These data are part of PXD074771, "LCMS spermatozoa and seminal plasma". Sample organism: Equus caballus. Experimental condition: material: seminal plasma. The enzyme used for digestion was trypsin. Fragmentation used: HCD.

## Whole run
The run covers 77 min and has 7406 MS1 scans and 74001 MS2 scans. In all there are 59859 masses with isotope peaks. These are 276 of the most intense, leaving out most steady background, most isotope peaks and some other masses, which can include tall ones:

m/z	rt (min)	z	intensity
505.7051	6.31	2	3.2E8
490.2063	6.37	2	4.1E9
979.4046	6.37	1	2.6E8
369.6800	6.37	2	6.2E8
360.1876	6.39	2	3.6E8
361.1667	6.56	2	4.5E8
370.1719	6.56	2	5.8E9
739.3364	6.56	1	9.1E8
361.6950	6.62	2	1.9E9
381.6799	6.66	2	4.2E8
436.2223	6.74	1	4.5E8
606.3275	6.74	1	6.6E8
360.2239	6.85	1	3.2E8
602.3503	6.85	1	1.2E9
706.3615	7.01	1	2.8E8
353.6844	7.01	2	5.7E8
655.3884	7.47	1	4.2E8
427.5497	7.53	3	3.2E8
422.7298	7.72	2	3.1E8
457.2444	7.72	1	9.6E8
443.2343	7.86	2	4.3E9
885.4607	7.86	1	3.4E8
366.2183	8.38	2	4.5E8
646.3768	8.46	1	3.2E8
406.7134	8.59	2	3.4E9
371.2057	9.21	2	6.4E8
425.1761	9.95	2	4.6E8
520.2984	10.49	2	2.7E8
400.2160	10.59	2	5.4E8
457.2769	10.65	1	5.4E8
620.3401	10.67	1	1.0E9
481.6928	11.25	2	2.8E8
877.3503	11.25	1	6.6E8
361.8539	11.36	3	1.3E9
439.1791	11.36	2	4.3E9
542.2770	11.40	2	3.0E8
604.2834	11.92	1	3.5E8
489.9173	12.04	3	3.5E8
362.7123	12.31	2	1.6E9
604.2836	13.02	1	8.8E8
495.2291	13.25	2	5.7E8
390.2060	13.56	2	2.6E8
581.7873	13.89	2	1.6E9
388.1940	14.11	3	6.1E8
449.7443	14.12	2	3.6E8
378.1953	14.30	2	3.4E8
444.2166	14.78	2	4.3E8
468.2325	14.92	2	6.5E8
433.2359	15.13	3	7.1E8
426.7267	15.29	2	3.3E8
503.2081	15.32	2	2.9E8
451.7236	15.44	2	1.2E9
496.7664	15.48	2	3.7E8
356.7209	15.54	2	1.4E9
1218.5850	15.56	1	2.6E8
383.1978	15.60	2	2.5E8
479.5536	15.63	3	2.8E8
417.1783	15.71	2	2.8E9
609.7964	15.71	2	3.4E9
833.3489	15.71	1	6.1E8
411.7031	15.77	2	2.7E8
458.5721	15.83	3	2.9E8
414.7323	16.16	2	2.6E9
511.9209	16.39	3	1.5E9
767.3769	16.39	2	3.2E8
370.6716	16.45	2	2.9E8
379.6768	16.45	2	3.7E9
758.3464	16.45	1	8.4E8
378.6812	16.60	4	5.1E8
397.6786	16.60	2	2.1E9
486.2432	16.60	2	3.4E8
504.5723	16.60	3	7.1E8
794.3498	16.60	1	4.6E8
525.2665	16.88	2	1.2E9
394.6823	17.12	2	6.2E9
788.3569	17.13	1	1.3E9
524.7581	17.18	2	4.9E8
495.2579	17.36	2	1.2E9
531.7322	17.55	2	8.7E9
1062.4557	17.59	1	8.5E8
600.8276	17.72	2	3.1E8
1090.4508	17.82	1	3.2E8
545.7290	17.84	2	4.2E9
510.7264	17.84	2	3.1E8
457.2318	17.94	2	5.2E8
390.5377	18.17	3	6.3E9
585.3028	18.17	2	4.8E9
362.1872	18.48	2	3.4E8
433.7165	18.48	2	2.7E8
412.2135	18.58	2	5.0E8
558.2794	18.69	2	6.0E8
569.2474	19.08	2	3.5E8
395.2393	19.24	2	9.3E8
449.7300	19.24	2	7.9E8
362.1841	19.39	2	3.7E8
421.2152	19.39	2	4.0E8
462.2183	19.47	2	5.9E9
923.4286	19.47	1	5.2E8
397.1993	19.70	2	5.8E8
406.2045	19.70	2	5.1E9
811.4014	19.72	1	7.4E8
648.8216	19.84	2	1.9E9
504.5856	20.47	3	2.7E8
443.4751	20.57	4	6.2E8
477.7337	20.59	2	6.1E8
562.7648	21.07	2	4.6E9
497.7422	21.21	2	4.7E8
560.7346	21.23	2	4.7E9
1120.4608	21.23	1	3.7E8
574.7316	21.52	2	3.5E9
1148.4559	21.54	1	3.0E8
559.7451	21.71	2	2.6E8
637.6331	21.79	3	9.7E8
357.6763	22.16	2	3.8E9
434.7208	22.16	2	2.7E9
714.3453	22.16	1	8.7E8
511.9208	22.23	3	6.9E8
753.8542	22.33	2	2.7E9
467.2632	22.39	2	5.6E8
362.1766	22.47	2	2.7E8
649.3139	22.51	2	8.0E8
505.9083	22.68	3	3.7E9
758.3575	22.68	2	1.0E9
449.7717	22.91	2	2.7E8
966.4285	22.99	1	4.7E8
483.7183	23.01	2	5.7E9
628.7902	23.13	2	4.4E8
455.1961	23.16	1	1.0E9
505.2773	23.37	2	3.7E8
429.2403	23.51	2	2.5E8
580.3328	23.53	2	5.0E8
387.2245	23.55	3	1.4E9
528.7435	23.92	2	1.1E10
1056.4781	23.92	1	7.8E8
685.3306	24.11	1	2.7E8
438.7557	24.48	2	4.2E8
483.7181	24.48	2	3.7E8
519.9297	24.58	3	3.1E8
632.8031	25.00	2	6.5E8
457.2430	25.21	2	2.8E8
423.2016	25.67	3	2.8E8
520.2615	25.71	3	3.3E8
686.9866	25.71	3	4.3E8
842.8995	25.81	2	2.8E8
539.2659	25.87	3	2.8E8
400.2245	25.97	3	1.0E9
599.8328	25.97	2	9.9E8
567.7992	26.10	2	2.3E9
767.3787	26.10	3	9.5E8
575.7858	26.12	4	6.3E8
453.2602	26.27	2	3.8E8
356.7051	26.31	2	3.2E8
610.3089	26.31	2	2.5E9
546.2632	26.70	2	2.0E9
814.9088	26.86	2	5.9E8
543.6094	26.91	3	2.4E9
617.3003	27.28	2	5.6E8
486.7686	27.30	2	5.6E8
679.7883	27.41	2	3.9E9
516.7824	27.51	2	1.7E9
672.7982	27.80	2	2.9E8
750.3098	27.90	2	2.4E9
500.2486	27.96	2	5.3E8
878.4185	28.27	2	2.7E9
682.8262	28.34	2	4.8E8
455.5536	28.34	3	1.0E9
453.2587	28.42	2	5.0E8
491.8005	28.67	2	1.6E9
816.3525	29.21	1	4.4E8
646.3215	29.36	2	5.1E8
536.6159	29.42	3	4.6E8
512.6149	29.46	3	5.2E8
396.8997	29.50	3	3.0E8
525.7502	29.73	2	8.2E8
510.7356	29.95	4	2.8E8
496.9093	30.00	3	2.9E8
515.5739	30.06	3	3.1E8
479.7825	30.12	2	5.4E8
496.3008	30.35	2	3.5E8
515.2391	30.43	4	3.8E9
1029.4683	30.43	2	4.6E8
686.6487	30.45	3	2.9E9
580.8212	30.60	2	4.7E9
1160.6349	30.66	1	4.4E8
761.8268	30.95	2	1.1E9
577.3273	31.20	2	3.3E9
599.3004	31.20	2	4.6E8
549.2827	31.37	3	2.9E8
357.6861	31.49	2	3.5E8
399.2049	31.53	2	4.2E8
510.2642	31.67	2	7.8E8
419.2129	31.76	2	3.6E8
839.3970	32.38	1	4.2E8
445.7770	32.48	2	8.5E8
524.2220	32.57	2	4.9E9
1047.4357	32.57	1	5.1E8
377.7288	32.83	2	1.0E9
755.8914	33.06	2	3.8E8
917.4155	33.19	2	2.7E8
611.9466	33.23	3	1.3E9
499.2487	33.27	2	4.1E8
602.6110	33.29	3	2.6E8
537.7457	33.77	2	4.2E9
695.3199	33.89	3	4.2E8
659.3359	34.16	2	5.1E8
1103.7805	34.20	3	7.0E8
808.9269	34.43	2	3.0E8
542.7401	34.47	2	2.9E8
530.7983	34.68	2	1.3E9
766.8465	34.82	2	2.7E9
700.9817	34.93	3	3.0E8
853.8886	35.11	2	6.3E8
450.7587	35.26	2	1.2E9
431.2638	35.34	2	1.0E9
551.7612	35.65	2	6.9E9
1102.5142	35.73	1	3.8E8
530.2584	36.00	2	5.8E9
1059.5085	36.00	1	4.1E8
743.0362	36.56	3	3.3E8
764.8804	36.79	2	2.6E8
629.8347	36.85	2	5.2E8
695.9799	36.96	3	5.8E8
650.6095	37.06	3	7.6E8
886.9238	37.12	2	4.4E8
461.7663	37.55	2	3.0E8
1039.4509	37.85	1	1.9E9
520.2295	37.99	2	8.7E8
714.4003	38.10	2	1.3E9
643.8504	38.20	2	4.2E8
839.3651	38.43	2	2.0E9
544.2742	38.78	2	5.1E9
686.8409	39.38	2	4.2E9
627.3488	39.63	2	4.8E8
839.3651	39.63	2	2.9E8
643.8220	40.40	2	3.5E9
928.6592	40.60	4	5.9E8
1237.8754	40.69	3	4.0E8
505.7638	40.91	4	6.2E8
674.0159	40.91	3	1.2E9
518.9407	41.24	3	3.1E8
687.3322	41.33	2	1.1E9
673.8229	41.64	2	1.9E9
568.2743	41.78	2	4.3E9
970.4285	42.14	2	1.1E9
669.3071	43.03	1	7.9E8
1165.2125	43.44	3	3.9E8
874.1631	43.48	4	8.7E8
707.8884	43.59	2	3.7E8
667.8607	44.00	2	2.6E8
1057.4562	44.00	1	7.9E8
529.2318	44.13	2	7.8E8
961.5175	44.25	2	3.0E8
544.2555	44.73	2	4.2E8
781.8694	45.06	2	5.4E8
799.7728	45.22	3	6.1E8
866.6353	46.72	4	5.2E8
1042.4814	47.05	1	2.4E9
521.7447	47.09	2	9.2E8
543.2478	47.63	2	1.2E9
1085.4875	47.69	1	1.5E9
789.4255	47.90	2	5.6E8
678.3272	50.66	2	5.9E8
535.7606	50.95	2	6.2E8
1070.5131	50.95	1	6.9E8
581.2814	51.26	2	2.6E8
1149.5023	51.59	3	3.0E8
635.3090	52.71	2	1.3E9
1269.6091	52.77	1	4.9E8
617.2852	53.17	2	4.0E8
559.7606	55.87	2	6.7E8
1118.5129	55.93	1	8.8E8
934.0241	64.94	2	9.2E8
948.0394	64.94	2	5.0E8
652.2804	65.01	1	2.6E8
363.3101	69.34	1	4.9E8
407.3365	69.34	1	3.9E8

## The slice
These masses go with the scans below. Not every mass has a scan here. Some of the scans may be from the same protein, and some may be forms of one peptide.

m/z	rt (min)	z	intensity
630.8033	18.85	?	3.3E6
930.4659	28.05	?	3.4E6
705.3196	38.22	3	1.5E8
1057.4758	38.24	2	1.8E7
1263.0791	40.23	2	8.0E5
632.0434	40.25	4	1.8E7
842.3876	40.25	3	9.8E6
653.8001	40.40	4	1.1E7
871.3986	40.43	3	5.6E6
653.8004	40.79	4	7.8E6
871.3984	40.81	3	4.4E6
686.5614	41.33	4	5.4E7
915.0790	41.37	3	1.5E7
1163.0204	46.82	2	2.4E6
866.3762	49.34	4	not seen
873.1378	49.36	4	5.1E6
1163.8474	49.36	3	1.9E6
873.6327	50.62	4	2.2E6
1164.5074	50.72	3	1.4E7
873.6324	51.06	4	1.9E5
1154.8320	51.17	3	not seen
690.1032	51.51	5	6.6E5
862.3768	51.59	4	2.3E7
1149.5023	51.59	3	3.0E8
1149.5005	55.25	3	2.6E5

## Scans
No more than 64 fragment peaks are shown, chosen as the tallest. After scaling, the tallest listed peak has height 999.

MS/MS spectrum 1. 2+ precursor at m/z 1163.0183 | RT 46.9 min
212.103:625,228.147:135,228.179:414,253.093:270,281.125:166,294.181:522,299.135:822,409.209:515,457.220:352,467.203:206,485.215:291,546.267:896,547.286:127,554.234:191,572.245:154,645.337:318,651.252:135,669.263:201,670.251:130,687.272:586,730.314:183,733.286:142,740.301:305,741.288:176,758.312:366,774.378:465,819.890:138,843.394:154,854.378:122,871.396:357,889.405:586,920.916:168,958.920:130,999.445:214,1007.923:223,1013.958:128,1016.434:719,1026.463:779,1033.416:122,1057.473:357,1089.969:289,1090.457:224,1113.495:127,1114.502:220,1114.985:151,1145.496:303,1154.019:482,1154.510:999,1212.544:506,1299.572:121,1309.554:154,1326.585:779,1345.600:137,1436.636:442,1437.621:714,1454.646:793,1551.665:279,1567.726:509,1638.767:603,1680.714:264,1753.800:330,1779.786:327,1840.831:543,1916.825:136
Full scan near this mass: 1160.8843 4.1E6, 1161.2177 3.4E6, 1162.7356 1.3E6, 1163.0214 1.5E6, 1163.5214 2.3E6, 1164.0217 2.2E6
ID: PNSWSDAIQNWHDEVHDFK
Assignment confidence: near certain, 99%
Peak labels: y_2 (294.181); y_3 (409.209); y_4 (546.267); y_5 (645.337); y_6 (774.378); y_7 (889.405); y_8 (1026.463); y_9 (1212.544); y_10 (1326.585); y_11 (1454.646); y_12 (1567.726); y_13 (1638.767); y_13 2+ (819.890); y_14 (1753.800); y_15 (1840.831); y_15 2+ (920.916); y_16 2+ (1013.958); y_17 2+ (1057.473); y_18 2+ (1114.502); b_2 (212.103); b_3 (299.135); b_4 (485.215); b_5 (572.245); b_6 (687.272); b_7 (758.312); b_8 (871.396); b_9 (999.445); b_10 (1113.495); b_11 (1299.572); b_12 (1436.636); b_13 (1551.665); b_14 (1680.714); b_15 (1779.786); b_16 (1916.825); b_16 2+ (958.920); b_17 2+ (1016.434); b_18 2+ (1089.969); y_10-NH3 (1309.554); y_11-NH3 (1437.621); b_3-H2O (281.125); b_4-H2O (467.203); b_5-H2O (554.234); b_6-H2O (669.263); b_6-NH3 (670.251); b_7-H2O (740.301); b_7-NH3 (741.288); b_17-NH3 2+ (1007.923); a_4 (457.220); a_7 (730.314); precursor-H2O 2+ (1154.019); precursor-NH3 2+ (1154.510); int HD (253.093)

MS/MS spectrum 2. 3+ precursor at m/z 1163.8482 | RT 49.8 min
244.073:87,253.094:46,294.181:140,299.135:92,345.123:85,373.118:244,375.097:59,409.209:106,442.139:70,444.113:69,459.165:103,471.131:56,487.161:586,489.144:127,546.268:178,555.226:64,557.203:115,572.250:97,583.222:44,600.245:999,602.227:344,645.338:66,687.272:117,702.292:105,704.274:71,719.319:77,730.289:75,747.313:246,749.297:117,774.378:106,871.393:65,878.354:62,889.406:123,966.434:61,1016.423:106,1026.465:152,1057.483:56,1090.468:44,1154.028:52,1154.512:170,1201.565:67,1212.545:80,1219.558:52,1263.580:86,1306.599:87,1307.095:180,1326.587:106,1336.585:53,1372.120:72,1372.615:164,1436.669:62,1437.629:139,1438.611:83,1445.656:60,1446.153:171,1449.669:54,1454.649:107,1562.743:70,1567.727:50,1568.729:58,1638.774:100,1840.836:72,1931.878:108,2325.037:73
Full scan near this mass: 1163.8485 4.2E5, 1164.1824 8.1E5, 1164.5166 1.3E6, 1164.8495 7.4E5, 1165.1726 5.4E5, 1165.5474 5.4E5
Compared with scan 1, the neutral mass is about 1164.50 Da heavier. The peaks in common include that scan's y_7, y_8, y_9, y_10, y_11, y_12, y_13 and y_15.
ID: [+26.0157]-C[+57.0215]GENLFMSSIPNSWSDAIQNWHDEVHDFK
Assignment confidence: very likely, 90%
Peak labels: y_2 (294.181); y_3 (409.209); y_4 (546.268); y_5 (645.338); y_6 (774.378); y_7 (889.406); y_8 (1026.465); y_9 (1212.545); y_10 (1326.587); y_11 (1454.649); y_12 (1567.727); y_13 (1638.774); y_15 (1840.836); y_19 (2325.037); y_20 2+ (1219.558); y_22 2+ (1306.599); y_23 2+ (1372.120); y_24 2+ (1445.656); b_2 (244.073); b_3 (373.118); b_4 (487.161); b_5 (600.245); b_6 (747.313); b_7 (878.354); y_7-H2O (871.393); y_11-NH3 (1437.629); y_11-NH3 2+ (719.319); y_19-NH3 2+ (1154.512); b_5-NH3 (583.222); b_6-NH3 (730.289); a_3 (345.123); a_4 (459.165); a_5 (572.250); int HD (253.094); int PNS (299.135); int PNSWSD (687.272); y_22 2+ isotope (1307.095); y_23 2+ isotope (1372.615); y_24 2+ isotope (1446.153); y_12 isotope (1568.729)

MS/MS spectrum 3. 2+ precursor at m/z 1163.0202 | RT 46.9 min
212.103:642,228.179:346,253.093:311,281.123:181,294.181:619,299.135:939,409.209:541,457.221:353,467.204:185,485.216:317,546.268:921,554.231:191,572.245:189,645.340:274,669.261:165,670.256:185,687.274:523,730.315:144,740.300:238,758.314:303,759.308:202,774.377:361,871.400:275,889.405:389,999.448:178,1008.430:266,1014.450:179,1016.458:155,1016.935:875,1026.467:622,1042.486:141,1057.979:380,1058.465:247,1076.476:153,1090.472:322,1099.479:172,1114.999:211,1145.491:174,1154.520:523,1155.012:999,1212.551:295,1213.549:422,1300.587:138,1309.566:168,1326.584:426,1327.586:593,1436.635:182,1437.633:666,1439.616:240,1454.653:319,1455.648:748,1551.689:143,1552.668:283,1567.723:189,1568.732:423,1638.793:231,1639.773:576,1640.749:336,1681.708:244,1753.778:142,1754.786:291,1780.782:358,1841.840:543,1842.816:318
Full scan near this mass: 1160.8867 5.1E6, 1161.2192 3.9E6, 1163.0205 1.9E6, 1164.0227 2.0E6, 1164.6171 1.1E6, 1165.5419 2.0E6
Same precursor as scan 1 and at about the same time. Shared peaks include that scan's y_6, y_7, y_8, y_9, y_10, y_11, y_12 and y_14.
ID: PNSWSDAIQNWHDEVHDFK
Assignment confidence: near certain, 99%
Peak labels: y_2 (294.181); y_3 (409.209); y_4 (546.268); y_5 (645.340); y_6 (774.377); y_7 (889.405); y_8 (1026.467); y_9 (1212.551); y_10 (1326.584); y_11 (1454.653); y_12 (1567.723); y_14 (1753.778); b_2 (212.103); b_3 (299.135); b_4 (485.216); b_5 (572.245); b_6 (687.274); b_7 (758.314); b_8 (871.400); b_9 (999.448); b_12 (1436.635); y_10-NH3 (1309.566); y_11-NH3 (1437.633); b_3-H2O (281.123); b_4-H2O (467.204); b_5-H2O (554.231); b_6-H2O (669.261); b_6-NH3 (670.256); b_7-H2O (740.300); a_4 (457.221); a_7 (730.315); precursor-NH3 2+ (1154.520); int HD (253.093); precursor-NH3 2+ isotope (1155.012); y_9 isotope (1213.549); y_10 isotope (1327.586); y_14 isotope (1754.786)

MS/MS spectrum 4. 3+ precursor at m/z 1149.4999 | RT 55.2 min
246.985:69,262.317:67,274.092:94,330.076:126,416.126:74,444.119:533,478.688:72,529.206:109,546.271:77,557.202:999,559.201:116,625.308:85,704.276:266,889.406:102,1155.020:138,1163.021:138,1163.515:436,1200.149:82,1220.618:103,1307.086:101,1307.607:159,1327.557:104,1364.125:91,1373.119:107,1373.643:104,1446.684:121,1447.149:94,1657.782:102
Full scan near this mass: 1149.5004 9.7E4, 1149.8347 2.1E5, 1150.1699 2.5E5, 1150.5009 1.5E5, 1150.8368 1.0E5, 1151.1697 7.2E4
ID: C[+39.9949]GENLFMSSIPNSWSDAIQNWHDEVHDFK
Assignment confidence: toss-up, 40%
Other contenders: anything else (toss-up, 60%)
Peak labels: y_4 (546.271); y_7 (889.406); y_19 2+ (1163.021); b_3 (330.076); b_4 (444.119); b_5 (557.202); b_6 (704.276); a_4 (416.126); a_5 (529.206)

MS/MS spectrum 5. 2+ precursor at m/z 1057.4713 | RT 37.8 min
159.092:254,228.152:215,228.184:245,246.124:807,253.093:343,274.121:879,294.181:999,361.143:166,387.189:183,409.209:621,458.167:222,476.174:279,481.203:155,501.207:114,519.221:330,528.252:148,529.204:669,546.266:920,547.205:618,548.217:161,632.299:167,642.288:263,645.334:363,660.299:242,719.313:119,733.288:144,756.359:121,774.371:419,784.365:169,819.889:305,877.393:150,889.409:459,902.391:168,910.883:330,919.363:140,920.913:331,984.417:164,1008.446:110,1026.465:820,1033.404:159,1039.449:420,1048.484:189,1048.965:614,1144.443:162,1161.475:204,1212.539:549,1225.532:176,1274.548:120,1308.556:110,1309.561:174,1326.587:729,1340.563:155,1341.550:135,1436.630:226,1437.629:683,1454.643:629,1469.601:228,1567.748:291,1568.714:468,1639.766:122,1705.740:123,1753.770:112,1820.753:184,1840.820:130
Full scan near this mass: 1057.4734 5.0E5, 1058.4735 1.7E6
Against scan 1, this peptide measures about 211.09 Da lighter. Shared peaks include scan 1's y_9, y_10, y_11, y_12, y_13 2+, y_14, y_15 and y_15 2+. Moved by the same mass: that scan's b_4 to 274.121 (b_2 here), b_6 to 476.174 (b_4 here), b_7 to 547.205 (b_5 here), b_8 to 660.299 (b_6 here), b_10 to 902.391 (b_8 here).
ID: SWSDAIQNWHDEVHDFK
Assignment confidence: near certain, 99%
Peak labels: y_2 (294.181); y_3 (409.209); y_4 (546.266); y_5 (645.334); y_6 (774.371); y_7 (889.409); y_8 (1026.465); y_9 (1212.539); y_10 (1326.587); y_11 (1454.643); y_12 (1567.748); y_12 2+ (784.365); y_13 2+ (819.889); y_14 (1753.770); y_14 2+ (877.393); y_15 (1840.820); y_15 2+ (920.913); b_2 (274.121); b_4 (476.174); b_5 (547.205); b_6 (660.299); b_8 (902.391); b_10 (1225.532); b_11 (1340.563); b_12 (1469.601); b_14 (1705.740); b_15 (1820.753); b_15 2+ (910.883); b_16 2+ (984.417); y_4-H2O (528.252); y_6-H2O (756.359); y_8-H2O (1008.446); y_10-H2O (1308.556); y_10-NH3 (1309.561); y_11-H2O (1436.630); y_11-NH3 (1437.629); y_11-NH3 2+ (719.313); b_4-H2O (458.167); b_5-H2O (529.204); b_6-H2O (642.288); a_2 (246.124); a_5 (519.221); a_6 (632.299); precursor-H2O 2+ (1048.484); precursor-NH3 2+ (1048.965); int HD (253.093); int SDAI (387.189); int HDEV (481.203); Imm-W (159.092)

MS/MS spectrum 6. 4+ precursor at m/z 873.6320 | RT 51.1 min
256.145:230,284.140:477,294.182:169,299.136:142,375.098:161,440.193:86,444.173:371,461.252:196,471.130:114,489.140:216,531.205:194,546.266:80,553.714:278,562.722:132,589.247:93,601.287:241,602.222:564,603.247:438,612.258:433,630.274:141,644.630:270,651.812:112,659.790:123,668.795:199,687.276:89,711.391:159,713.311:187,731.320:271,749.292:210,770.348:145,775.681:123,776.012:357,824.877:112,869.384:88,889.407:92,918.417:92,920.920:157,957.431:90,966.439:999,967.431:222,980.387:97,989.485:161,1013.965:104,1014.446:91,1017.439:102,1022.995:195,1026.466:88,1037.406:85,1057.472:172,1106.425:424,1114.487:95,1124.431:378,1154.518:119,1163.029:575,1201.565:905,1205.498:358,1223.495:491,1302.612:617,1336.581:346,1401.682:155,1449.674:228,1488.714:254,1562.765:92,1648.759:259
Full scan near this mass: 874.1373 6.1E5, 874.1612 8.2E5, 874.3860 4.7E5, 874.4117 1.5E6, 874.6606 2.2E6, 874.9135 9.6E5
ID: [+27.9949]-C[+57.0215]GENLFMSSIPNSWSDAIQNWHDEVHDFK
Assignment confidence: long shot, 35%
Other contenders: anything else (likely, 65%)
Peak labels: y_2 (294.182); y_4 (546.266); y_7 (889.407); y_8 (1026.466); y_15 2+ (920.920); y_16 2+ (1013.965); y_17 2+ (1057.472); y_18 2+ (1114.487); y_19 2+ (1163.029); y_19 3+ (775.681); b_3 (375.098); b_4 (489.140); b_5 (602.222); b_6 (749.292); y_19-NH3 2+ (1154.518); b_4-H2O (471.130); precursor-NH3 4+ (869.384); int PNS (299.136); int PNSWSD (687.276)

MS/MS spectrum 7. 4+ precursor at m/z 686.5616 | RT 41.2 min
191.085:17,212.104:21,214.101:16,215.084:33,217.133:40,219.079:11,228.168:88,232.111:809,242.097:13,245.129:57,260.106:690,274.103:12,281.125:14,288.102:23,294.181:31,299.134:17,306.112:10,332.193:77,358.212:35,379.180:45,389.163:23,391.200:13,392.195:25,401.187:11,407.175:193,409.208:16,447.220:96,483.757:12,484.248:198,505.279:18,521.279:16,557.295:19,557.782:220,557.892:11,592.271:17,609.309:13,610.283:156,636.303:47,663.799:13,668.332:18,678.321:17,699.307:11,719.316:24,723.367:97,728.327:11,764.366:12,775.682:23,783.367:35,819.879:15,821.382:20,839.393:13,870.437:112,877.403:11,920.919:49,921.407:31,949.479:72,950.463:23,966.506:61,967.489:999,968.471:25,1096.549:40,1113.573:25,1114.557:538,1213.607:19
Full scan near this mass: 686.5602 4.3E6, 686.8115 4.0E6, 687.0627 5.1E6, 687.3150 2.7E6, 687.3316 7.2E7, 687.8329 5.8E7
Relative to scan 1, this peptide measures about 418.20 Da heavier. Recurring here: scan 1's y_2, y_3, y_13 2+ and y_15 2+.
ID: MSSIPNSWSDAIQNWHDEVHDFK
Assignment confidence: very likely, 90%
Peak labels: y_2 (294.181); y_3 (409.208); y_10 2+ (663.799); y_13 2+ (819.879); y_14 2+ (877.403); y_15 2+ (920.919); y_19 3+ (775.682); y_20 4+ (610.283); b_2 (219.079); b_3 (306.112); y_3-H2O (391.200); y_6-NH3 2+ (379.180); y_11-NH3 2+ (719.316); b_3-H2O (288.102); b_4-H2O (401.187); b_7-H2O (699.307); a_2 (191.085)

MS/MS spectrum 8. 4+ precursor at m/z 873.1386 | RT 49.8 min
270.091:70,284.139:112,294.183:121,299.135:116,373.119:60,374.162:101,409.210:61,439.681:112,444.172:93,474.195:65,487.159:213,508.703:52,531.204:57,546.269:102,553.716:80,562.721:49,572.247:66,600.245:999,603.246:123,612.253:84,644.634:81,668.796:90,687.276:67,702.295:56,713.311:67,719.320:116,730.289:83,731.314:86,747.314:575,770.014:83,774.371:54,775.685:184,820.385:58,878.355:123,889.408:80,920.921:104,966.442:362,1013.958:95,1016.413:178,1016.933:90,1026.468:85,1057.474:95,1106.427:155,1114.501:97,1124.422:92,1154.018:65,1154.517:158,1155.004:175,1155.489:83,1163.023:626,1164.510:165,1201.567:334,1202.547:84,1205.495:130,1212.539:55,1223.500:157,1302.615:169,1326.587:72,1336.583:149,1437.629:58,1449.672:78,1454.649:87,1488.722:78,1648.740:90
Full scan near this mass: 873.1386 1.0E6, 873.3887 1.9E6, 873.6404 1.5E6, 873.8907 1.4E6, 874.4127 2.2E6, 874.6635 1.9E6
Same neutral mass as scan 2, in a different charge state and at about the same time. The peaks in common include that scan's y_2, y_3, y_4, y_7, y_8, y_9, y_10 and y_11.
ID: [+26.0157]-C[+57.0215]GENLFMSSIPNSWSDAIQNWHDEVHDFK
Assignment confidence: very likely, 90%
Peak labels: y_2 (294.183); y_3 (409.210); y_4 (546.269); y_7 (889.408); y_8 (1026.468); y_9 (1212.539); y_10 (1326.587); y_11 (1454.649); y_15 2+ (920.921); y_16 2+ (1013.958); y_17 2+ (1057.474); y_18 2+ (1114.501); y_19 2+ (1163.023); y_19 3+ (775.685); b_3 (373.119); b_4 (487.159); b_5 (600.245); b_6 (747.314); b_7 (878.355); y_11-NH3 (1437.629); y_11-NH3 2+ (719.320); y_19-H2O 2+ (1154.018); y_19-NH3 2+ (1154.517); b_6-NH3 (730.289); a_5 (572.247); int PNS (299.135); int PNSWSD (687.276)

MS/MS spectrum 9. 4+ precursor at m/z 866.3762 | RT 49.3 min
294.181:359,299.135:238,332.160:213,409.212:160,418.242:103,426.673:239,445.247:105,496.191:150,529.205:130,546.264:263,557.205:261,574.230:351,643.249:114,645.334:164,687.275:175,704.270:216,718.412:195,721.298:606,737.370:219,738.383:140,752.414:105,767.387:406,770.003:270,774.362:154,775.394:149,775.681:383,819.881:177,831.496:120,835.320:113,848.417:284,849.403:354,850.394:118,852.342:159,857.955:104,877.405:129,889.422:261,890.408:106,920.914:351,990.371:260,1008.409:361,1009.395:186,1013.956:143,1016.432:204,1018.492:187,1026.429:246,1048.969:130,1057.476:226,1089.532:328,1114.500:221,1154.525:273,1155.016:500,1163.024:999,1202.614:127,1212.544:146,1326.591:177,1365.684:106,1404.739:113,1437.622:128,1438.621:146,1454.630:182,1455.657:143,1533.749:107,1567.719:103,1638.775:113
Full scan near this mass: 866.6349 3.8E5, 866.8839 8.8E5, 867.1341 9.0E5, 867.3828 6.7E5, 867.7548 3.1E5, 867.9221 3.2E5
ID: not identified

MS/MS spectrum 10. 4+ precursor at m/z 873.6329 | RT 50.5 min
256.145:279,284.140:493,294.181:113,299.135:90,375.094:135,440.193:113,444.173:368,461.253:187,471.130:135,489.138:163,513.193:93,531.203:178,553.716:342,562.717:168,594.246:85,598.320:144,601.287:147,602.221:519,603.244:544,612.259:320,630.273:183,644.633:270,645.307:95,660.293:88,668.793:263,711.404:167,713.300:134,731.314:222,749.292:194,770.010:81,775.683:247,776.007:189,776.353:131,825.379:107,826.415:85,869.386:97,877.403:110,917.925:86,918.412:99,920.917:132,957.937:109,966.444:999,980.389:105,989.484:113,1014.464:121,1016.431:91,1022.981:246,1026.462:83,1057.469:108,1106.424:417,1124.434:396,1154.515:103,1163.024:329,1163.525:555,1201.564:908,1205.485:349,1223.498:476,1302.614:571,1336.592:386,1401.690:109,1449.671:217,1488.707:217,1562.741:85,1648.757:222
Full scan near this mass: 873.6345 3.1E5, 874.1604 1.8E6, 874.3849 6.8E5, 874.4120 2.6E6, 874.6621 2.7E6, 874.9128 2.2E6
ID: [+27.9949]-C[+57.0215]GENLFMSSIPNSWSDAIQNWHDEVHDFK
Assignment confidence: long shot, 35%
Other contenders: anything else (likely, 65%)
Peak labels: y_2 (294.181); y_8 (1026.462); y_14 2+ (877.403); y_15 2+ (920.917); y_17 2+ (1057.469); y_19 2+ (1163.024); y_19 3+ (775.683); b_3 (375.094); b_4 (489.138); b_5 (602.221); b_6 (749.292); y_19-NH3 2+ (1154.515); b_4-H2O (471.130); precursor-NH3 4+ (869.386); y_19 2+ isotope (1163.525)

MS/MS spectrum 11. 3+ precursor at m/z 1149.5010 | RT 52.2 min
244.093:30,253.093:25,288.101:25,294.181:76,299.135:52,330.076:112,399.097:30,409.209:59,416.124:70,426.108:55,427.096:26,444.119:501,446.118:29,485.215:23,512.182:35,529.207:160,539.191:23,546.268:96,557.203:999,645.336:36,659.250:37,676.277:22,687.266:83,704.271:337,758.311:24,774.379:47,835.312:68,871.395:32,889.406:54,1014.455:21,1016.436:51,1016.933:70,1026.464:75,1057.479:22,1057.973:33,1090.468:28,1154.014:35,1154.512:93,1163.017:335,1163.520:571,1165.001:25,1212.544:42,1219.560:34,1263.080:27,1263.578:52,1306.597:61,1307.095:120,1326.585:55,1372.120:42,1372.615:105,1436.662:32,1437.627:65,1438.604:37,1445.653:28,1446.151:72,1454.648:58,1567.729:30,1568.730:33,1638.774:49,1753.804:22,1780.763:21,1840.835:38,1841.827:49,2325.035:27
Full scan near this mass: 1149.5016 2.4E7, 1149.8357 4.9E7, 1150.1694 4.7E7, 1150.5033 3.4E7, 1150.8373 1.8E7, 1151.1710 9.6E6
Compared with scan 2, the neutral mass is about 43.04 Da lighter. Recurring here: scan 2's y_12, y_13, y_15, y_19, y_20 2+, y_22 2+, y_23 2+ and y_24 2+. Shifted by that mass: that scan's b_3 to 330.076, b_4 to 444.119, b_5 to 557.203, b_6 to 704.271, b_7 to 835.312.
ID: C[+39.9949]GENLFMSSIPNSWSDAIQNWHDEVHDFK
Assignment confidence: likely, 70%
Other contenders: anything else (long shot, 30%)
Peak labels: y_2 (294.181); y_3 (409.209); y_4 (546.268); y_5 (645.336); y_6 (774.379); y_7 (889.406); y_8 (1026.464); y_9 (1212.544); y_10 (1326.585); y_11 (1454.648); y_12 (1567.729); y_13 (1638.774); y_14 (1753.804); y_15 (1840.835); y_17 2+ (1057.479); y_19 (2325.035); y_19 2+ (1163.017); y_20 2+ (1219.560); y_21 2+ (1263.080); y_22 2+ (1306.597); y_23 2+ (1372.120); y_24 2+ (1445.653); b_3 (330.076); b_4 (444.119); b_5 (557.203); b_6 (704.271); b_7 (835.312); y_7-H2O (871.395); y_11-NH3 (1437.627); y_19-H2O 2+ (1154.014); y_19-NH3 2+ (1154.512); b_4-H2O (426.108); b_4-NH3 (427.096); b_5-H2O (539.191); a_4 (416.124); a_5 (529.207); a_6 (676.277); int EN (244.093); int HD (253.093); int PNS (299.135); int PNSW (485.215); y_17 2+ isotope (1057.973); y_19 2+ isotope (1163.520); y_21 2+ isotope (1263.578); y_22 2+ isotope (1307.095); y_23 2+ isotope (1372.615); y_24 2+ isotope (1446.151); y_12 isotope (1568.730); y_15 isotope (1841.827)

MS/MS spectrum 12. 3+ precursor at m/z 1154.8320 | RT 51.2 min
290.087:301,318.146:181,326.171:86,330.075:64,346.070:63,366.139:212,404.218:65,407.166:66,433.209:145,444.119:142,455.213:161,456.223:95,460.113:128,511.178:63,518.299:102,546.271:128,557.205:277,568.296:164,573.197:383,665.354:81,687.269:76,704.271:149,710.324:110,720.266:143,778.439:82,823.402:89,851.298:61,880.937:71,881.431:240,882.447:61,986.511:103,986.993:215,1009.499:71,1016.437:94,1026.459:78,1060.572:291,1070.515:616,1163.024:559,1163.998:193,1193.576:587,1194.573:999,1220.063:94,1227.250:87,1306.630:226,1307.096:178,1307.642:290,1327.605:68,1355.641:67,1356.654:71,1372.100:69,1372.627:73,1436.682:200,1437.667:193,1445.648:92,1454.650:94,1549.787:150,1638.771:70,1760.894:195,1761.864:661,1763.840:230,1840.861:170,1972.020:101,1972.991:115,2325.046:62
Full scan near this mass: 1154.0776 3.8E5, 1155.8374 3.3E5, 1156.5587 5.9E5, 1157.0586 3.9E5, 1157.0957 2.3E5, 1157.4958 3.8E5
ID: C[+39.9949]GENLFM[+15.9949]SSIPNSWSDAIQNWHDEVHDFK
Assignment confidence: toss-up, 40%
Other contenders: anything else (toss-up, 60%)
Peak labels: y_4 (546.271); y_8 (1026.459); y_11 (1454.650); y_13 (1638.771); y_15 (1840.861); y_19 (2325.046); y_19 2+ (1163.024); b_3 (330.075); b_4 (444.119); b_5 (557.205); b_6 (704.271); b_7 (851.298)

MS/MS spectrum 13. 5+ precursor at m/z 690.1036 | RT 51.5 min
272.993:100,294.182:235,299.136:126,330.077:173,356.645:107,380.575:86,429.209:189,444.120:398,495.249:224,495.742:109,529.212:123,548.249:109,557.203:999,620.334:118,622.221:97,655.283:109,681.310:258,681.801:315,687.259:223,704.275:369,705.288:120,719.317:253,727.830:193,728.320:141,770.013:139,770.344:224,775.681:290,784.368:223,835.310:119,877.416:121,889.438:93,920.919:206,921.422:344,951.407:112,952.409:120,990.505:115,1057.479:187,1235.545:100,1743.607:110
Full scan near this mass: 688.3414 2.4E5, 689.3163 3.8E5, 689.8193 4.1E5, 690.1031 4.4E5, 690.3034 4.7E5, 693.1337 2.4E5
ID: C[+39.9949]GENLFMSSIPNSWSDAIQNWHDEVHDFK
Assignment confidence: toss-up, 40%
Other contenders: anything else (toss-up, 60%)
Peak labels: y_2 (294.182); y_11 2+ (727.830); y_12 2+ (784.368); y_14 2+ (877.416); y_15 2+ (920.919); y_17 2+ (1057.479); y_19 3+ (775.681); b_3 (330.077); b_4 (444.120); b_5 (557.203); b_6 (704.275); b_7 (835.310); y_10-NH3 2+ (655.283); y_11-NH3 2+ (719.317); a_5 (529.212); int PNS (299.136); y_15 2+ isotope (921.422)

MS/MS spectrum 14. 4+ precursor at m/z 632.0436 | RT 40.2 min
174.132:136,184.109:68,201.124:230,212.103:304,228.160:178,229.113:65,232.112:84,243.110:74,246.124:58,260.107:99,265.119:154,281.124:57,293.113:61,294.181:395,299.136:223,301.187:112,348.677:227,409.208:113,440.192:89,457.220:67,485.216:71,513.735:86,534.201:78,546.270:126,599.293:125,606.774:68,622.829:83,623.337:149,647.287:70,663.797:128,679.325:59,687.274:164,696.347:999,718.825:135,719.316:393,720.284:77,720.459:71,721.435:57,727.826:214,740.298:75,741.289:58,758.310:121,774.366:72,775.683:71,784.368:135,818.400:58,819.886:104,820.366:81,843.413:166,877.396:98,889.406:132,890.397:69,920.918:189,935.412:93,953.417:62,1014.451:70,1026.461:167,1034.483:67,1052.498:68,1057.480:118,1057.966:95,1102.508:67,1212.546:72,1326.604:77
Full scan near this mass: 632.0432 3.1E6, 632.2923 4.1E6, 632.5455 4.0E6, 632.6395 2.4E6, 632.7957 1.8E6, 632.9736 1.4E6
Against scan 3, the neutral mass is about 200.12 Da heavier. Shared peaks include scan 3's y_2, y_3, y_4, y_7, y_8 and y_9.
ID: SIPNSWSDAIQNWHDEVHDFK
Assignment confidence: near certain, 99%
Peak labels: y_2 (294.181); y_3 (409.208); y_4 (546.270); y_7 (889.406); y_8 (1026.461); y_8 2+ (513.735); y_9 (1212.546); y_9 2+ (606.774); y_10 2+ (663.797); y_11 2+ (727.826); y_12 2+ (784.368); y_13 2+ (819.886); y_14 2+ (877.396); y_15 2+ (920.918); y_17 2+ (1057.480); y_19 3+ (775.683); b_2 (201.124); y_11-H2O 2+ (718.825); y_11-NH3 2+ (719.316); int PNS-H2O (281.124); int PNS (299.136); int PNSW (485.216); int PNSWSD (687.274)

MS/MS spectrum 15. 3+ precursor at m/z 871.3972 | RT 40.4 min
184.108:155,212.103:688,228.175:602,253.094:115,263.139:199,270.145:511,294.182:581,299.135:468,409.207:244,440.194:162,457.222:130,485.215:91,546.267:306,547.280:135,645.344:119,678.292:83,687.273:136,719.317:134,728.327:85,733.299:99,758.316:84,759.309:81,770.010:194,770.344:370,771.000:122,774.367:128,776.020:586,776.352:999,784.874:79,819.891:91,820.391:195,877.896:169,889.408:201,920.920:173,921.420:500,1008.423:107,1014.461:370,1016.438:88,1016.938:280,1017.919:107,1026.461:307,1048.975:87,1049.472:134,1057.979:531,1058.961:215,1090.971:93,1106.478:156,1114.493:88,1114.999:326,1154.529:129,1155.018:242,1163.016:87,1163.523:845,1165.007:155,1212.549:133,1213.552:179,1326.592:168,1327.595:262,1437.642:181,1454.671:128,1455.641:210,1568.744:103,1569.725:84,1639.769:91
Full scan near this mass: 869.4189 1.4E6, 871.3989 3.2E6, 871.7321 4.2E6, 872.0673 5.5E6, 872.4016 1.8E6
Against scan 14, this peptide measures about 87.02 Da heavier. Recurring here: scan 14's y_2, y_3, y_4, y_7, y_8, y_9, y_13 2+ and y_15 2+.
ID: SSIPNSWSDAIQNWHDEVHDFK
Assignment confidence: near certain, 99%
Peak labels: y_2 (294.182); y_3 (409.207); y_4 (546.267); y_5 (645.344); y_6 (774.367); y_7 (889.408); y_8 (1026.461); y_9 (1212.549); y_10 (1326.592); y_11 (1454.671); y_13 2+ (819.891); y_15 2+ (920.920); y_18 2+ (1114.493); y_19 2+ (1163.016); y_11-NH3 (1437.642); y_11-NH3 2+ (719.317); y_17-NH3 2+ (1048.975); y_19-NH3 2+ (1154.529); b_3-H2O (270.145); b_14-H2O (1568.744); b_14-NH3 (1569.725); int PNS (299.135); int PNSW (485.215); int PNSWSD (687.273); y_17-NH3 2+ isotope (1049.472); y_9 isotope (1213.552); y_10 isotope (1327.595)

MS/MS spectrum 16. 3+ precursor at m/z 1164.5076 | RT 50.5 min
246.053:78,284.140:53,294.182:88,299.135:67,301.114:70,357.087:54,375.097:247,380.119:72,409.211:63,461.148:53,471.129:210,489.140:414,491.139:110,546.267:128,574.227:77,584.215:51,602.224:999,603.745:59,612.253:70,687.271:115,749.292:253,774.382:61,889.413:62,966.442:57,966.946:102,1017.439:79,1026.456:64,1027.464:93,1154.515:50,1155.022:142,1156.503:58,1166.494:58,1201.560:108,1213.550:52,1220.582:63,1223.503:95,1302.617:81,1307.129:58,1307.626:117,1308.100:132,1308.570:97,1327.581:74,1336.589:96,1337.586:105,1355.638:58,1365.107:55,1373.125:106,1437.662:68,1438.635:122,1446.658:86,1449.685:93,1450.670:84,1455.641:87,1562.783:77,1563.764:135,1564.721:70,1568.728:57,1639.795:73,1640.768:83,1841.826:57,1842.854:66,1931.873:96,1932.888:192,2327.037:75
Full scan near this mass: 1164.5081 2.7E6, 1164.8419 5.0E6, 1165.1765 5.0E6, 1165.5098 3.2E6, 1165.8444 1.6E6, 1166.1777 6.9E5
ID: [+27.9949]-C[+57.0215]GENLFMSSIPNSWSDAIQNWHDEVHDFK
Assignment confidence: toss-up, 40%
Other contenders: anything else (toss-up, 60%)
Peak labels: y_2 (294.182); y_3 (409.211); y_4 (546.267); y_6 (774.382); y_7 (889.413); y_8 (1026.456); b_2 (246.053); b_3 (375.097); b_4 (489.140); b_5 (602.224); b_6 (749.292); y_10-H2O (1308.570); y_19-NH3 2+ (1154.515); b_3-H2O (357.087); b_4-H2O (471.129); b_5-H2O (584.215); a_4 (461.148); a_5 (574.227); int PNS (299.135); int GEN (301.114); int PNSWSD (687.271)

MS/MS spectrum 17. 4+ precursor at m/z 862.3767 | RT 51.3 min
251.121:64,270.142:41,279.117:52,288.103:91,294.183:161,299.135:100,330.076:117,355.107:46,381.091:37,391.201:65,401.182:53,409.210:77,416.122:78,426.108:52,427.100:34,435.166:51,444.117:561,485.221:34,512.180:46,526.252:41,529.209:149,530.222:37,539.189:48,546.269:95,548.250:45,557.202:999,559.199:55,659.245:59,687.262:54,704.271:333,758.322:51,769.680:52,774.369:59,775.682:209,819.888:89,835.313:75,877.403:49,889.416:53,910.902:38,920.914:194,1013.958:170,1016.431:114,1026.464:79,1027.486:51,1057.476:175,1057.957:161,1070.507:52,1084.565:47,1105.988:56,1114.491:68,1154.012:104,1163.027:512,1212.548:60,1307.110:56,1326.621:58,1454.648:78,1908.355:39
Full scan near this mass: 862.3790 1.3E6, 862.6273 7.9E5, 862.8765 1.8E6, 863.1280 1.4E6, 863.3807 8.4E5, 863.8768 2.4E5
Compared with scan 2, this peptide measures about 43.05 Da lighter. Shared peaks include that scan's y_2, y_3, y_4, y_6, y_7, y_8, y_9 and y_11. Moved by the same mass: scan 2's b_3 to 330.076, b_4 to 444.117, b_5 to 557.202, b_6 to 704.271, b_7 to 835.313.
ID: C[+39.9949]GENLFMSSIPNSWSDAIQNWHDEVHDFK
Assignment confidence: likely, 70%
Other contenders: anything else (long shot, 30%)
Peak labels: y_2 (294.183); y_3 (409.210); y_4 (546.269); y_6 (774.369); y_7 (889.416); y_8 (1026.464); y_9 (1212.548); y_11 (1454.648); y_13 2+ (819.888); y_14 2+ (877.403); y_15 2+ (920.914); y_16 2+ (1013.958); y_17 2+ (1057.476); y_18 2+ (1114.491); y_19 2+ (1163.027); y_19 3+ (775.682); b_3 (330.076); b_4 (444.117); b_5 (557.202); b_6 (704.271); b_7 (835.313); y_3-H2O (391.201); y_18-NH3 2+ (1105.988); y_19-H2O 2+ (1154.012); b_4-H2O (426.108); b_4-NH3 (427.100); b_5-H2O (539.189); a_4 (416.122); a_5 (529.209); int FM-CO (251.121); int FM (279.117); int PNS (299.135)

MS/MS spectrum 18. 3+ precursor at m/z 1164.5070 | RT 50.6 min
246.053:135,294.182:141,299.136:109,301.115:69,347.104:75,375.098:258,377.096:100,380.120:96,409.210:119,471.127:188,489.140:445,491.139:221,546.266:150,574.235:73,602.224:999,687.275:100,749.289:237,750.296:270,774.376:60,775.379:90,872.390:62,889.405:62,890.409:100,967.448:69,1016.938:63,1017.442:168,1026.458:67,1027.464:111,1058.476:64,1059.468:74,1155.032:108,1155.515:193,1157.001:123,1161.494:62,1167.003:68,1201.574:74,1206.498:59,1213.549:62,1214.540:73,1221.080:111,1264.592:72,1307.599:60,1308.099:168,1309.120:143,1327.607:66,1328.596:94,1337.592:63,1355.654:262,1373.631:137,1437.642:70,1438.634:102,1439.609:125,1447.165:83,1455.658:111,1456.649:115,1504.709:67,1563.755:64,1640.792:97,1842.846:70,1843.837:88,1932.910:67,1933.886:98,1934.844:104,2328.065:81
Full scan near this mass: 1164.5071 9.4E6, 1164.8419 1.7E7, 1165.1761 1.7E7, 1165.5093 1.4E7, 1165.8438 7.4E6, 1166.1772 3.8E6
ID: [+27.9949]-C[+57.0215]GENLFMSSIPNSWSDAIQNWHDEVHDFK
Assignment confidence: toss-up, 40%
Other contenders: anything else (toss-up, 60%)
Peak labels: y_2 (294.182); y_3 (409.210); y_4 (546.266); y_6 (774.376); y_7 (889.405); y_8 (1026.458); b_2 (246.053); b_3 (375.098); b_4 (489.140); b_5 (602.224); b_6 (749.289); y_7-NH3 (872.390); b_4-H2O (471.127); a_3 (347.104); int PNS (299.136); int GEN (301.115); int PNSWSD (687.275)

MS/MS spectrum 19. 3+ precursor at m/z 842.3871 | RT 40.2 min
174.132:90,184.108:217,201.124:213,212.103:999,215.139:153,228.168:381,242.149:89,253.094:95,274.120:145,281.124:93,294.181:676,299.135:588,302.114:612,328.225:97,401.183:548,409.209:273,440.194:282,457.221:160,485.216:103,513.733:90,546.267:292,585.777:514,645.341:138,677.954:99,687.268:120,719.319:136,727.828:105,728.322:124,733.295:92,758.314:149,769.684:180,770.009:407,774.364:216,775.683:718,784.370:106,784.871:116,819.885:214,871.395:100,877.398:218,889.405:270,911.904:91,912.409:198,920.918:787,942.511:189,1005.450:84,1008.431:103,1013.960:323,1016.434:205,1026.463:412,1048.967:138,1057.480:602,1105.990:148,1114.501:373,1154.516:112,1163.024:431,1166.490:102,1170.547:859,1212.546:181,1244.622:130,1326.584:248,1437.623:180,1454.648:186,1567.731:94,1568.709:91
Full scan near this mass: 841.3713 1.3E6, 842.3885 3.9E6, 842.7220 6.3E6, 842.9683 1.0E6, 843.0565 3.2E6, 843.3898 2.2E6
The same neutral mass as scan 14, at another charge and at about the same time. The peaks in common include that scan's y_9, y_11 2+, y_12 2+, y_13 2+, y_14 2+, y_15 2+, y_17 2+ and y_19 3+.
ID: SIPNSWSDAIQNWHDEVHDFK
Assignment confidence: near certain, 99%
Peak labels: y_2 (294.181); y_3 (409.209); y_4 (546.267); y_5 (645.341); y_7 (889.405); y_8 (1026.463); y_8 2+ (513.733); y_9 (1212.546); y_10 (1326.584); y_11 (1454.648); y_11 2+ (727.828); y_12 (1567.731); y_12 2+ (784.370); y_13 2+ (819.885); y_14 2+ (877.398); y_15 2+ (920.918); y_16 2+ (1013.960); y_17 2+ (1057.480); y_18 2+ (1114.501); y_19 2+ (1163.024); y_19 3+ (775.683); b_2 (201.124); y_7-H2O (871.395); y_11-NH3 (1437.623); y_11-NH3 2+ (719.319); y_15-H2O 2+ (911.904); y_15-NH3 2+ (912.409); y_16-NH3 2+ (1005.450); y_17-NH3 2+ (1048.967); y_18-NH3 2+ (1105.990); y_19-NH3 2+ (1154.516); int PN-CO (184.108); int PN (212.103); int IQ (242.149); int HD (253.094); int SW (274.120); int PNS-H2O (281.124); int PNS (299.135); int PNSW (485.216); y_12 2+ isotope (784.871)

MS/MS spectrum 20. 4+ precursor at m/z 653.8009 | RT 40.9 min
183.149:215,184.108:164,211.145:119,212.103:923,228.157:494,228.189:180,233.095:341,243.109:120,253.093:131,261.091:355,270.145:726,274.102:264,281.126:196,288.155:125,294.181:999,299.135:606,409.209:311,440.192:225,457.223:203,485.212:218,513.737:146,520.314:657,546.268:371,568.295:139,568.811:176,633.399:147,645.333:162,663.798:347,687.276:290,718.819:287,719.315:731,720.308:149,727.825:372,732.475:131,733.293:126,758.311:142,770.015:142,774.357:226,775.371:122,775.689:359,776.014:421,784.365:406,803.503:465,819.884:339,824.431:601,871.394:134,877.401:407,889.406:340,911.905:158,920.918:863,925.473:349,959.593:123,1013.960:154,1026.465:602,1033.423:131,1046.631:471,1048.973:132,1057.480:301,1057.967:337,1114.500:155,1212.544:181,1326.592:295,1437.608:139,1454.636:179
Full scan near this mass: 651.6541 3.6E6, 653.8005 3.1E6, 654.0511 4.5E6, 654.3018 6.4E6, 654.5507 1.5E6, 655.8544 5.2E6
Same neutral mass as scan 15, at another charge and at about the same time. The peaks in common include that scan's y_5, y_7, y_8, y_9, y_10, y_13 2+, y_15 2+ and y_18 2+.
ID: SSIPNSWSDAIQNWHDEVHDFK
Assignment confidence: near certain, 99%
Peak labels: y_2 (294.181); y_3 (409.209); y_4 (546.268); y_5 (645.333); y_7 (889.406); y_8 (1026.465); y_8 2+ (513.737); y_9 (1212.544); y_10 (1326.592); y_10 2+ (663.798); y_11 (1454.636); y_11 2+ (727.825); y_12 2+ (784.365); y_13 2+ (819.884); y_14 2+ (877.401); y_15 2+ (920.918); y_16 2+ (1013.960); y_17 2+ (1057.480); y_18 2+ (1114.500); y_19 3+ (775.689); b_3 (288.155); y_7-H2O (871.394); y_11-NH3 (1437.608); y_11-H2O 2+ (718.819); y_11-NH3 2+ (719.315); y_12-H2O 2+ (775.371); y_15-H2O 2+ (911.905); y_17-NH3 2+ (1048.973); b_3-H2O (270.145); int IP-CO (183.149); int PN-CO (184.108); int IP (211.145); int PN (212.103); int QN (243.109); int HD (253.093); int SDA (274.102); int PNS-H2O (281.126); int PNS (299.135); int PNSW (485.212); int PNSWSD (687.276)

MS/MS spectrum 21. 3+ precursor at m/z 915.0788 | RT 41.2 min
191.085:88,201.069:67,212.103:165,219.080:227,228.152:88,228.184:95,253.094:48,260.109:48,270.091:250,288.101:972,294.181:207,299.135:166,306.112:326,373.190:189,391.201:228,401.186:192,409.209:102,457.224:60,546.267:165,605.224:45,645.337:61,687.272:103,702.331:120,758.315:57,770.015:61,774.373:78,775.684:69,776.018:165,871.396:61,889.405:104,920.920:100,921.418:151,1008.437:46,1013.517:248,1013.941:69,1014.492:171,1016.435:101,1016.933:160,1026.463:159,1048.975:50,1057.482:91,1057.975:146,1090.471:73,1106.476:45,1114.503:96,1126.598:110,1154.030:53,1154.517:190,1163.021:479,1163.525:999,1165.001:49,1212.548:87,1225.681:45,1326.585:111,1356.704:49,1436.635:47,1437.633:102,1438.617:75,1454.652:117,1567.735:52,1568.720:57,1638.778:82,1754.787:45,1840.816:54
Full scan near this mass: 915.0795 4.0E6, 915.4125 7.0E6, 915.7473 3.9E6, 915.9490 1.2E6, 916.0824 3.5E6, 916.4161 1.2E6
Same neutral mass as scan 7, in a different charge state and at about the same time. Recurring here: that scan's b_2, b_3, y_2, y_3 and y_15 2+.
ID: MSSIPNSWSDAIQNWHDEVHDFK
Assignment confidence: near certain, 99%
Peak labels: y_2 (294.181); y_3 (409.209); y_4 (546.267); y_5 (645.337); y_6 (774.373); y_7 (889.405); y_8 (1026.463); y_9 (1212.548); y_10 (1326.585); y_11 (1454.652); y_12 (1567.735); y_13 (1638.778); y_15 (1840.816); y_15 2+ (920.920); y_16 2+ (1013.941); y_17 2+ (1057.482); y_18 2+ (1114.503); y_19 2+ (1163.021); b_2 (219.080); b_3 (306.112); y_3-H2O (391.201); y_7-H2O (871.396); y_11-H2O (1436.635); y_11-NH3 (1437.633); y_17-NH3 2+ (1048.975); y_19-H2O 2+ (1154.030); y_19-NH3 2+ (1154.517); b_2-H2O (201.069); b_3-H2O (288.101); b_4-H2O (401.186); b_19-H2O 2+ (1090.471); a_2 (191.085); int PN (212.103); int HD (253.094); int PNS (299.135); int PNSWSD (687.272); y_15 2+ isotope (921.418); y_17 2+ isotope (1057.975); y_19 2+ isotope (1163.525)

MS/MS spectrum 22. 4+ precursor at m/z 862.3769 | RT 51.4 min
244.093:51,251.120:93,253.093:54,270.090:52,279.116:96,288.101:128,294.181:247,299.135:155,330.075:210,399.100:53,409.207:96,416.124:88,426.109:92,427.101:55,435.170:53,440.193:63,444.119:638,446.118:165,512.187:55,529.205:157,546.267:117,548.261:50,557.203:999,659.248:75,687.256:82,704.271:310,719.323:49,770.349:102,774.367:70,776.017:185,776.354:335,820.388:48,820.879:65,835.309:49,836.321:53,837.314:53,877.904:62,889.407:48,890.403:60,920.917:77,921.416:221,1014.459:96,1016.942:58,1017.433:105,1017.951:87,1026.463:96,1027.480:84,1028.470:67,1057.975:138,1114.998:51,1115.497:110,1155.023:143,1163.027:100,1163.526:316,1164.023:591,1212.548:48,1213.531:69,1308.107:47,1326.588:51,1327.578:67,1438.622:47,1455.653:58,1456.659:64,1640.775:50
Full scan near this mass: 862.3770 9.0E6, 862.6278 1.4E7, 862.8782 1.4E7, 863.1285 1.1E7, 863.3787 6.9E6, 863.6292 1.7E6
Against scan 2, this peptide measures about 43.04 Da lighter. Recurring here: that scan's y_2, y_3, y_4, y_7, y_8, y_9 and y_10. Shifted by that mass: that scan's b_4 to 444.119, b_5 to 557.203, b_6 to 704.271, b_7 to 835.309.
ID: C[+57.0215]GEN[-17.0265]LFMSSIPNSWSDAIQNWHDEVHDFK
Assignment confidence: toss-up, 55%
Other contenders: anything else (toss-up, 45%)
Peak labels: y_2 (294.181); y_3 (409.207); y_4 (546.267); y_7 (889.407); y_8 (1026.463); y_9 (1212.548); y_10 (1326.588); y_15 2+ (920.917); y_19 2+ (1163.027); b_4 (444.119); b_5 (557.203); b_6 (704.271); b_7 (835.309); b_4-H2O (426.109); a_4 (416.124); a_5 (529.205); int PNS (299.135)

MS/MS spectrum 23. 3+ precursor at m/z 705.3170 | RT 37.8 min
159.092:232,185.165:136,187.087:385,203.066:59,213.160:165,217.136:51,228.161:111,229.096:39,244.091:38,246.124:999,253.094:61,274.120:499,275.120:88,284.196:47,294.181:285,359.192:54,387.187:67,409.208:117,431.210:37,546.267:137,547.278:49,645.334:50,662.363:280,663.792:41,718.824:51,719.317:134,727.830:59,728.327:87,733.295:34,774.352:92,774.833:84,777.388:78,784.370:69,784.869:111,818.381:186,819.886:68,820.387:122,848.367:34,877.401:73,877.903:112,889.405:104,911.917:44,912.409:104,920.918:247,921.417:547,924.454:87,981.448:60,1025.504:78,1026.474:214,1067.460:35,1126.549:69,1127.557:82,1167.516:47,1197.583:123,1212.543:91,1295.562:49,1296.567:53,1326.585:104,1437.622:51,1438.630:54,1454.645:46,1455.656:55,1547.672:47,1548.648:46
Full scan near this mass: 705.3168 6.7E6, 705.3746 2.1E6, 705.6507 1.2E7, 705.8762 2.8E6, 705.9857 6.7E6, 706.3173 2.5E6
The same neutral mass as scan 5, at another charge and at about the same time. Recurring here: that scan's y_7, y_9, y_10, y_11, y_12 2+, y_13 2+, y_14 2+ and y_15 2+.
ID: SWSDAIQNWHDEVHDFK
Assignment confidence: near certain, 99%
Peak labels: y_2 (294.181); y_3 (409.208); y_4 (546.267); y_5 (645.334); y_7 (889.405); y_9 (1212.543); y_10 (1326.585); y_10 2+ (663.792); y_11 (1454.645); y_11 2+ (727.830); y_12 2+ (784.370); y_13 2+ (819.886); y_14 2+ (877.401); y_15 2+ (920.918); b_2 (274.120); y_11-NH3 (1437.622); y_11-H2O 2+ (718.824); y_11-NH3 2+ (719.317); y_15-H2O 2+ (911.917); y_15-NH3 2+ (912.409); a_2 (246.124); int SD (203.066); int HD (253.094); int SDAI (387.187); Imm-W (159.092); y_11 2+ isotope (728.327); y_12 2+ isotope (784.869); y_13 2+ isotope (820.387); y_14 2+ isotope (877.903); y_11-NH3 isotope (1438.630); y_11 isotope (1455.656)

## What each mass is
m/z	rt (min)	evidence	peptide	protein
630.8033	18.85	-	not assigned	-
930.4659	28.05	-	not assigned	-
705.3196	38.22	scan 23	SWSDAIQNWHDEVHDFK	CRISP3
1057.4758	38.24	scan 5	SWSDAIQNWHDEVHDFK	CRISP3
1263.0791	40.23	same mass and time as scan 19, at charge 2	SIPNSWSDAIQNWHDEVHDFK	CRISP3
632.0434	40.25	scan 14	SIPNSWSDAIQNWHDEVHDFK	CRISP3
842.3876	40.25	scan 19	SIPNSWSDAIQNWHDEVHDFK	CRISP3
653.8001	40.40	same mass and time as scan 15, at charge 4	SSIPNSWSDAIQNWHDEVHDFK	CRISP3
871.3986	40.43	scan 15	SSIPNSWSDAIQNWHDEVHDFK	CRISP3
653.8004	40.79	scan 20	SSIPNSWSDAIQNWHDEVHDFK	CRISP3
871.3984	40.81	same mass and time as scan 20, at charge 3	SSIPNSWSDAIQNWHDEVHDFK	CRISP3
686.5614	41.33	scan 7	MSSIPNSWSDAIQNWHDEVHDFK	CRISP3
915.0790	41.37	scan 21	MSSIPNSWSDAIQNWHDEVHDFK	CRISP3
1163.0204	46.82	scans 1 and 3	PNSWSDAIQNWHDEVHDFK	CRISP3
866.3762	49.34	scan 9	not assigned	-
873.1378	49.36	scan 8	[+26.0157]-C[+57.0215]GENLFMSSIPNSWSDAIQNWHDEVHDFK	CRISP3
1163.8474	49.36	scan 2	[+26.0157]-C[+57.0215]GENLFMSSIPNSWSDAIQNWHDEVHDFK	CRISP3
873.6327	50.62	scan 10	[+27.9949]-C[+57.0215]GENLFMSSIPNSWSDAIQNWHDEVHDFK (only a guess)	CRISP3, if the peptide is right
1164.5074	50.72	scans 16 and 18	[+27.9949]-C[+57.0215]GENLFMSSIPNSWSDAIQNWHDEVHDFK (only a guess)	CRISP3, if the peptide is right
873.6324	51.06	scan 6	[+27.9949]-C[+57.0215]GENLFMSSIPNSWSDAIQNWHDEVHDFK (only a guess)	CRISP3, if the peptide is right
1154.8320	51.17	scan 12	C[+39.9949]GENLFM[+15.9949]SSIPNSWSDAIQNWHDEVHDFK (only a guess)	CRISP3, if the peptide is right
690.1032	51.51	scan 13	C[+39.9949]GENLFMSSIPNSWSDAIQNWHDEVHDFK (only a guess)	CRISP3, if the peptide is right
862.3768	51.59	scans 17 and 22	C[+39.9949]GENLFMSSIPNSWSDAIQNWHDEVHDFK (uncertain)	CRISP3, if the peptide is right
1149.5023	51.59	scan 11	C[+39.9949]GENLFMSSIPNSWSDAIQNWHDEVHDFK (uncertain)	CRISP3, if the peptide is right
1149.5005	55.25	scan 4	C[+39.9949]GENLFMSSIPNSWSDAIQNWHDEVHDFK (only a guess)	CRISP3, if the peptide is right

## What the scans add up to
- Scans 1, 2, 3, 5, 7, 8, 14, 15, 19, 20, 21 and 23: 6 peptides of Cysteine-rich secretory protein 3 (CRISP3, O19010). These scans cover residues 96-124 of its 245 residues. Scans 4, 6, 10, 11, 12, 13, 16, 17, 18 and 22 may belong here too.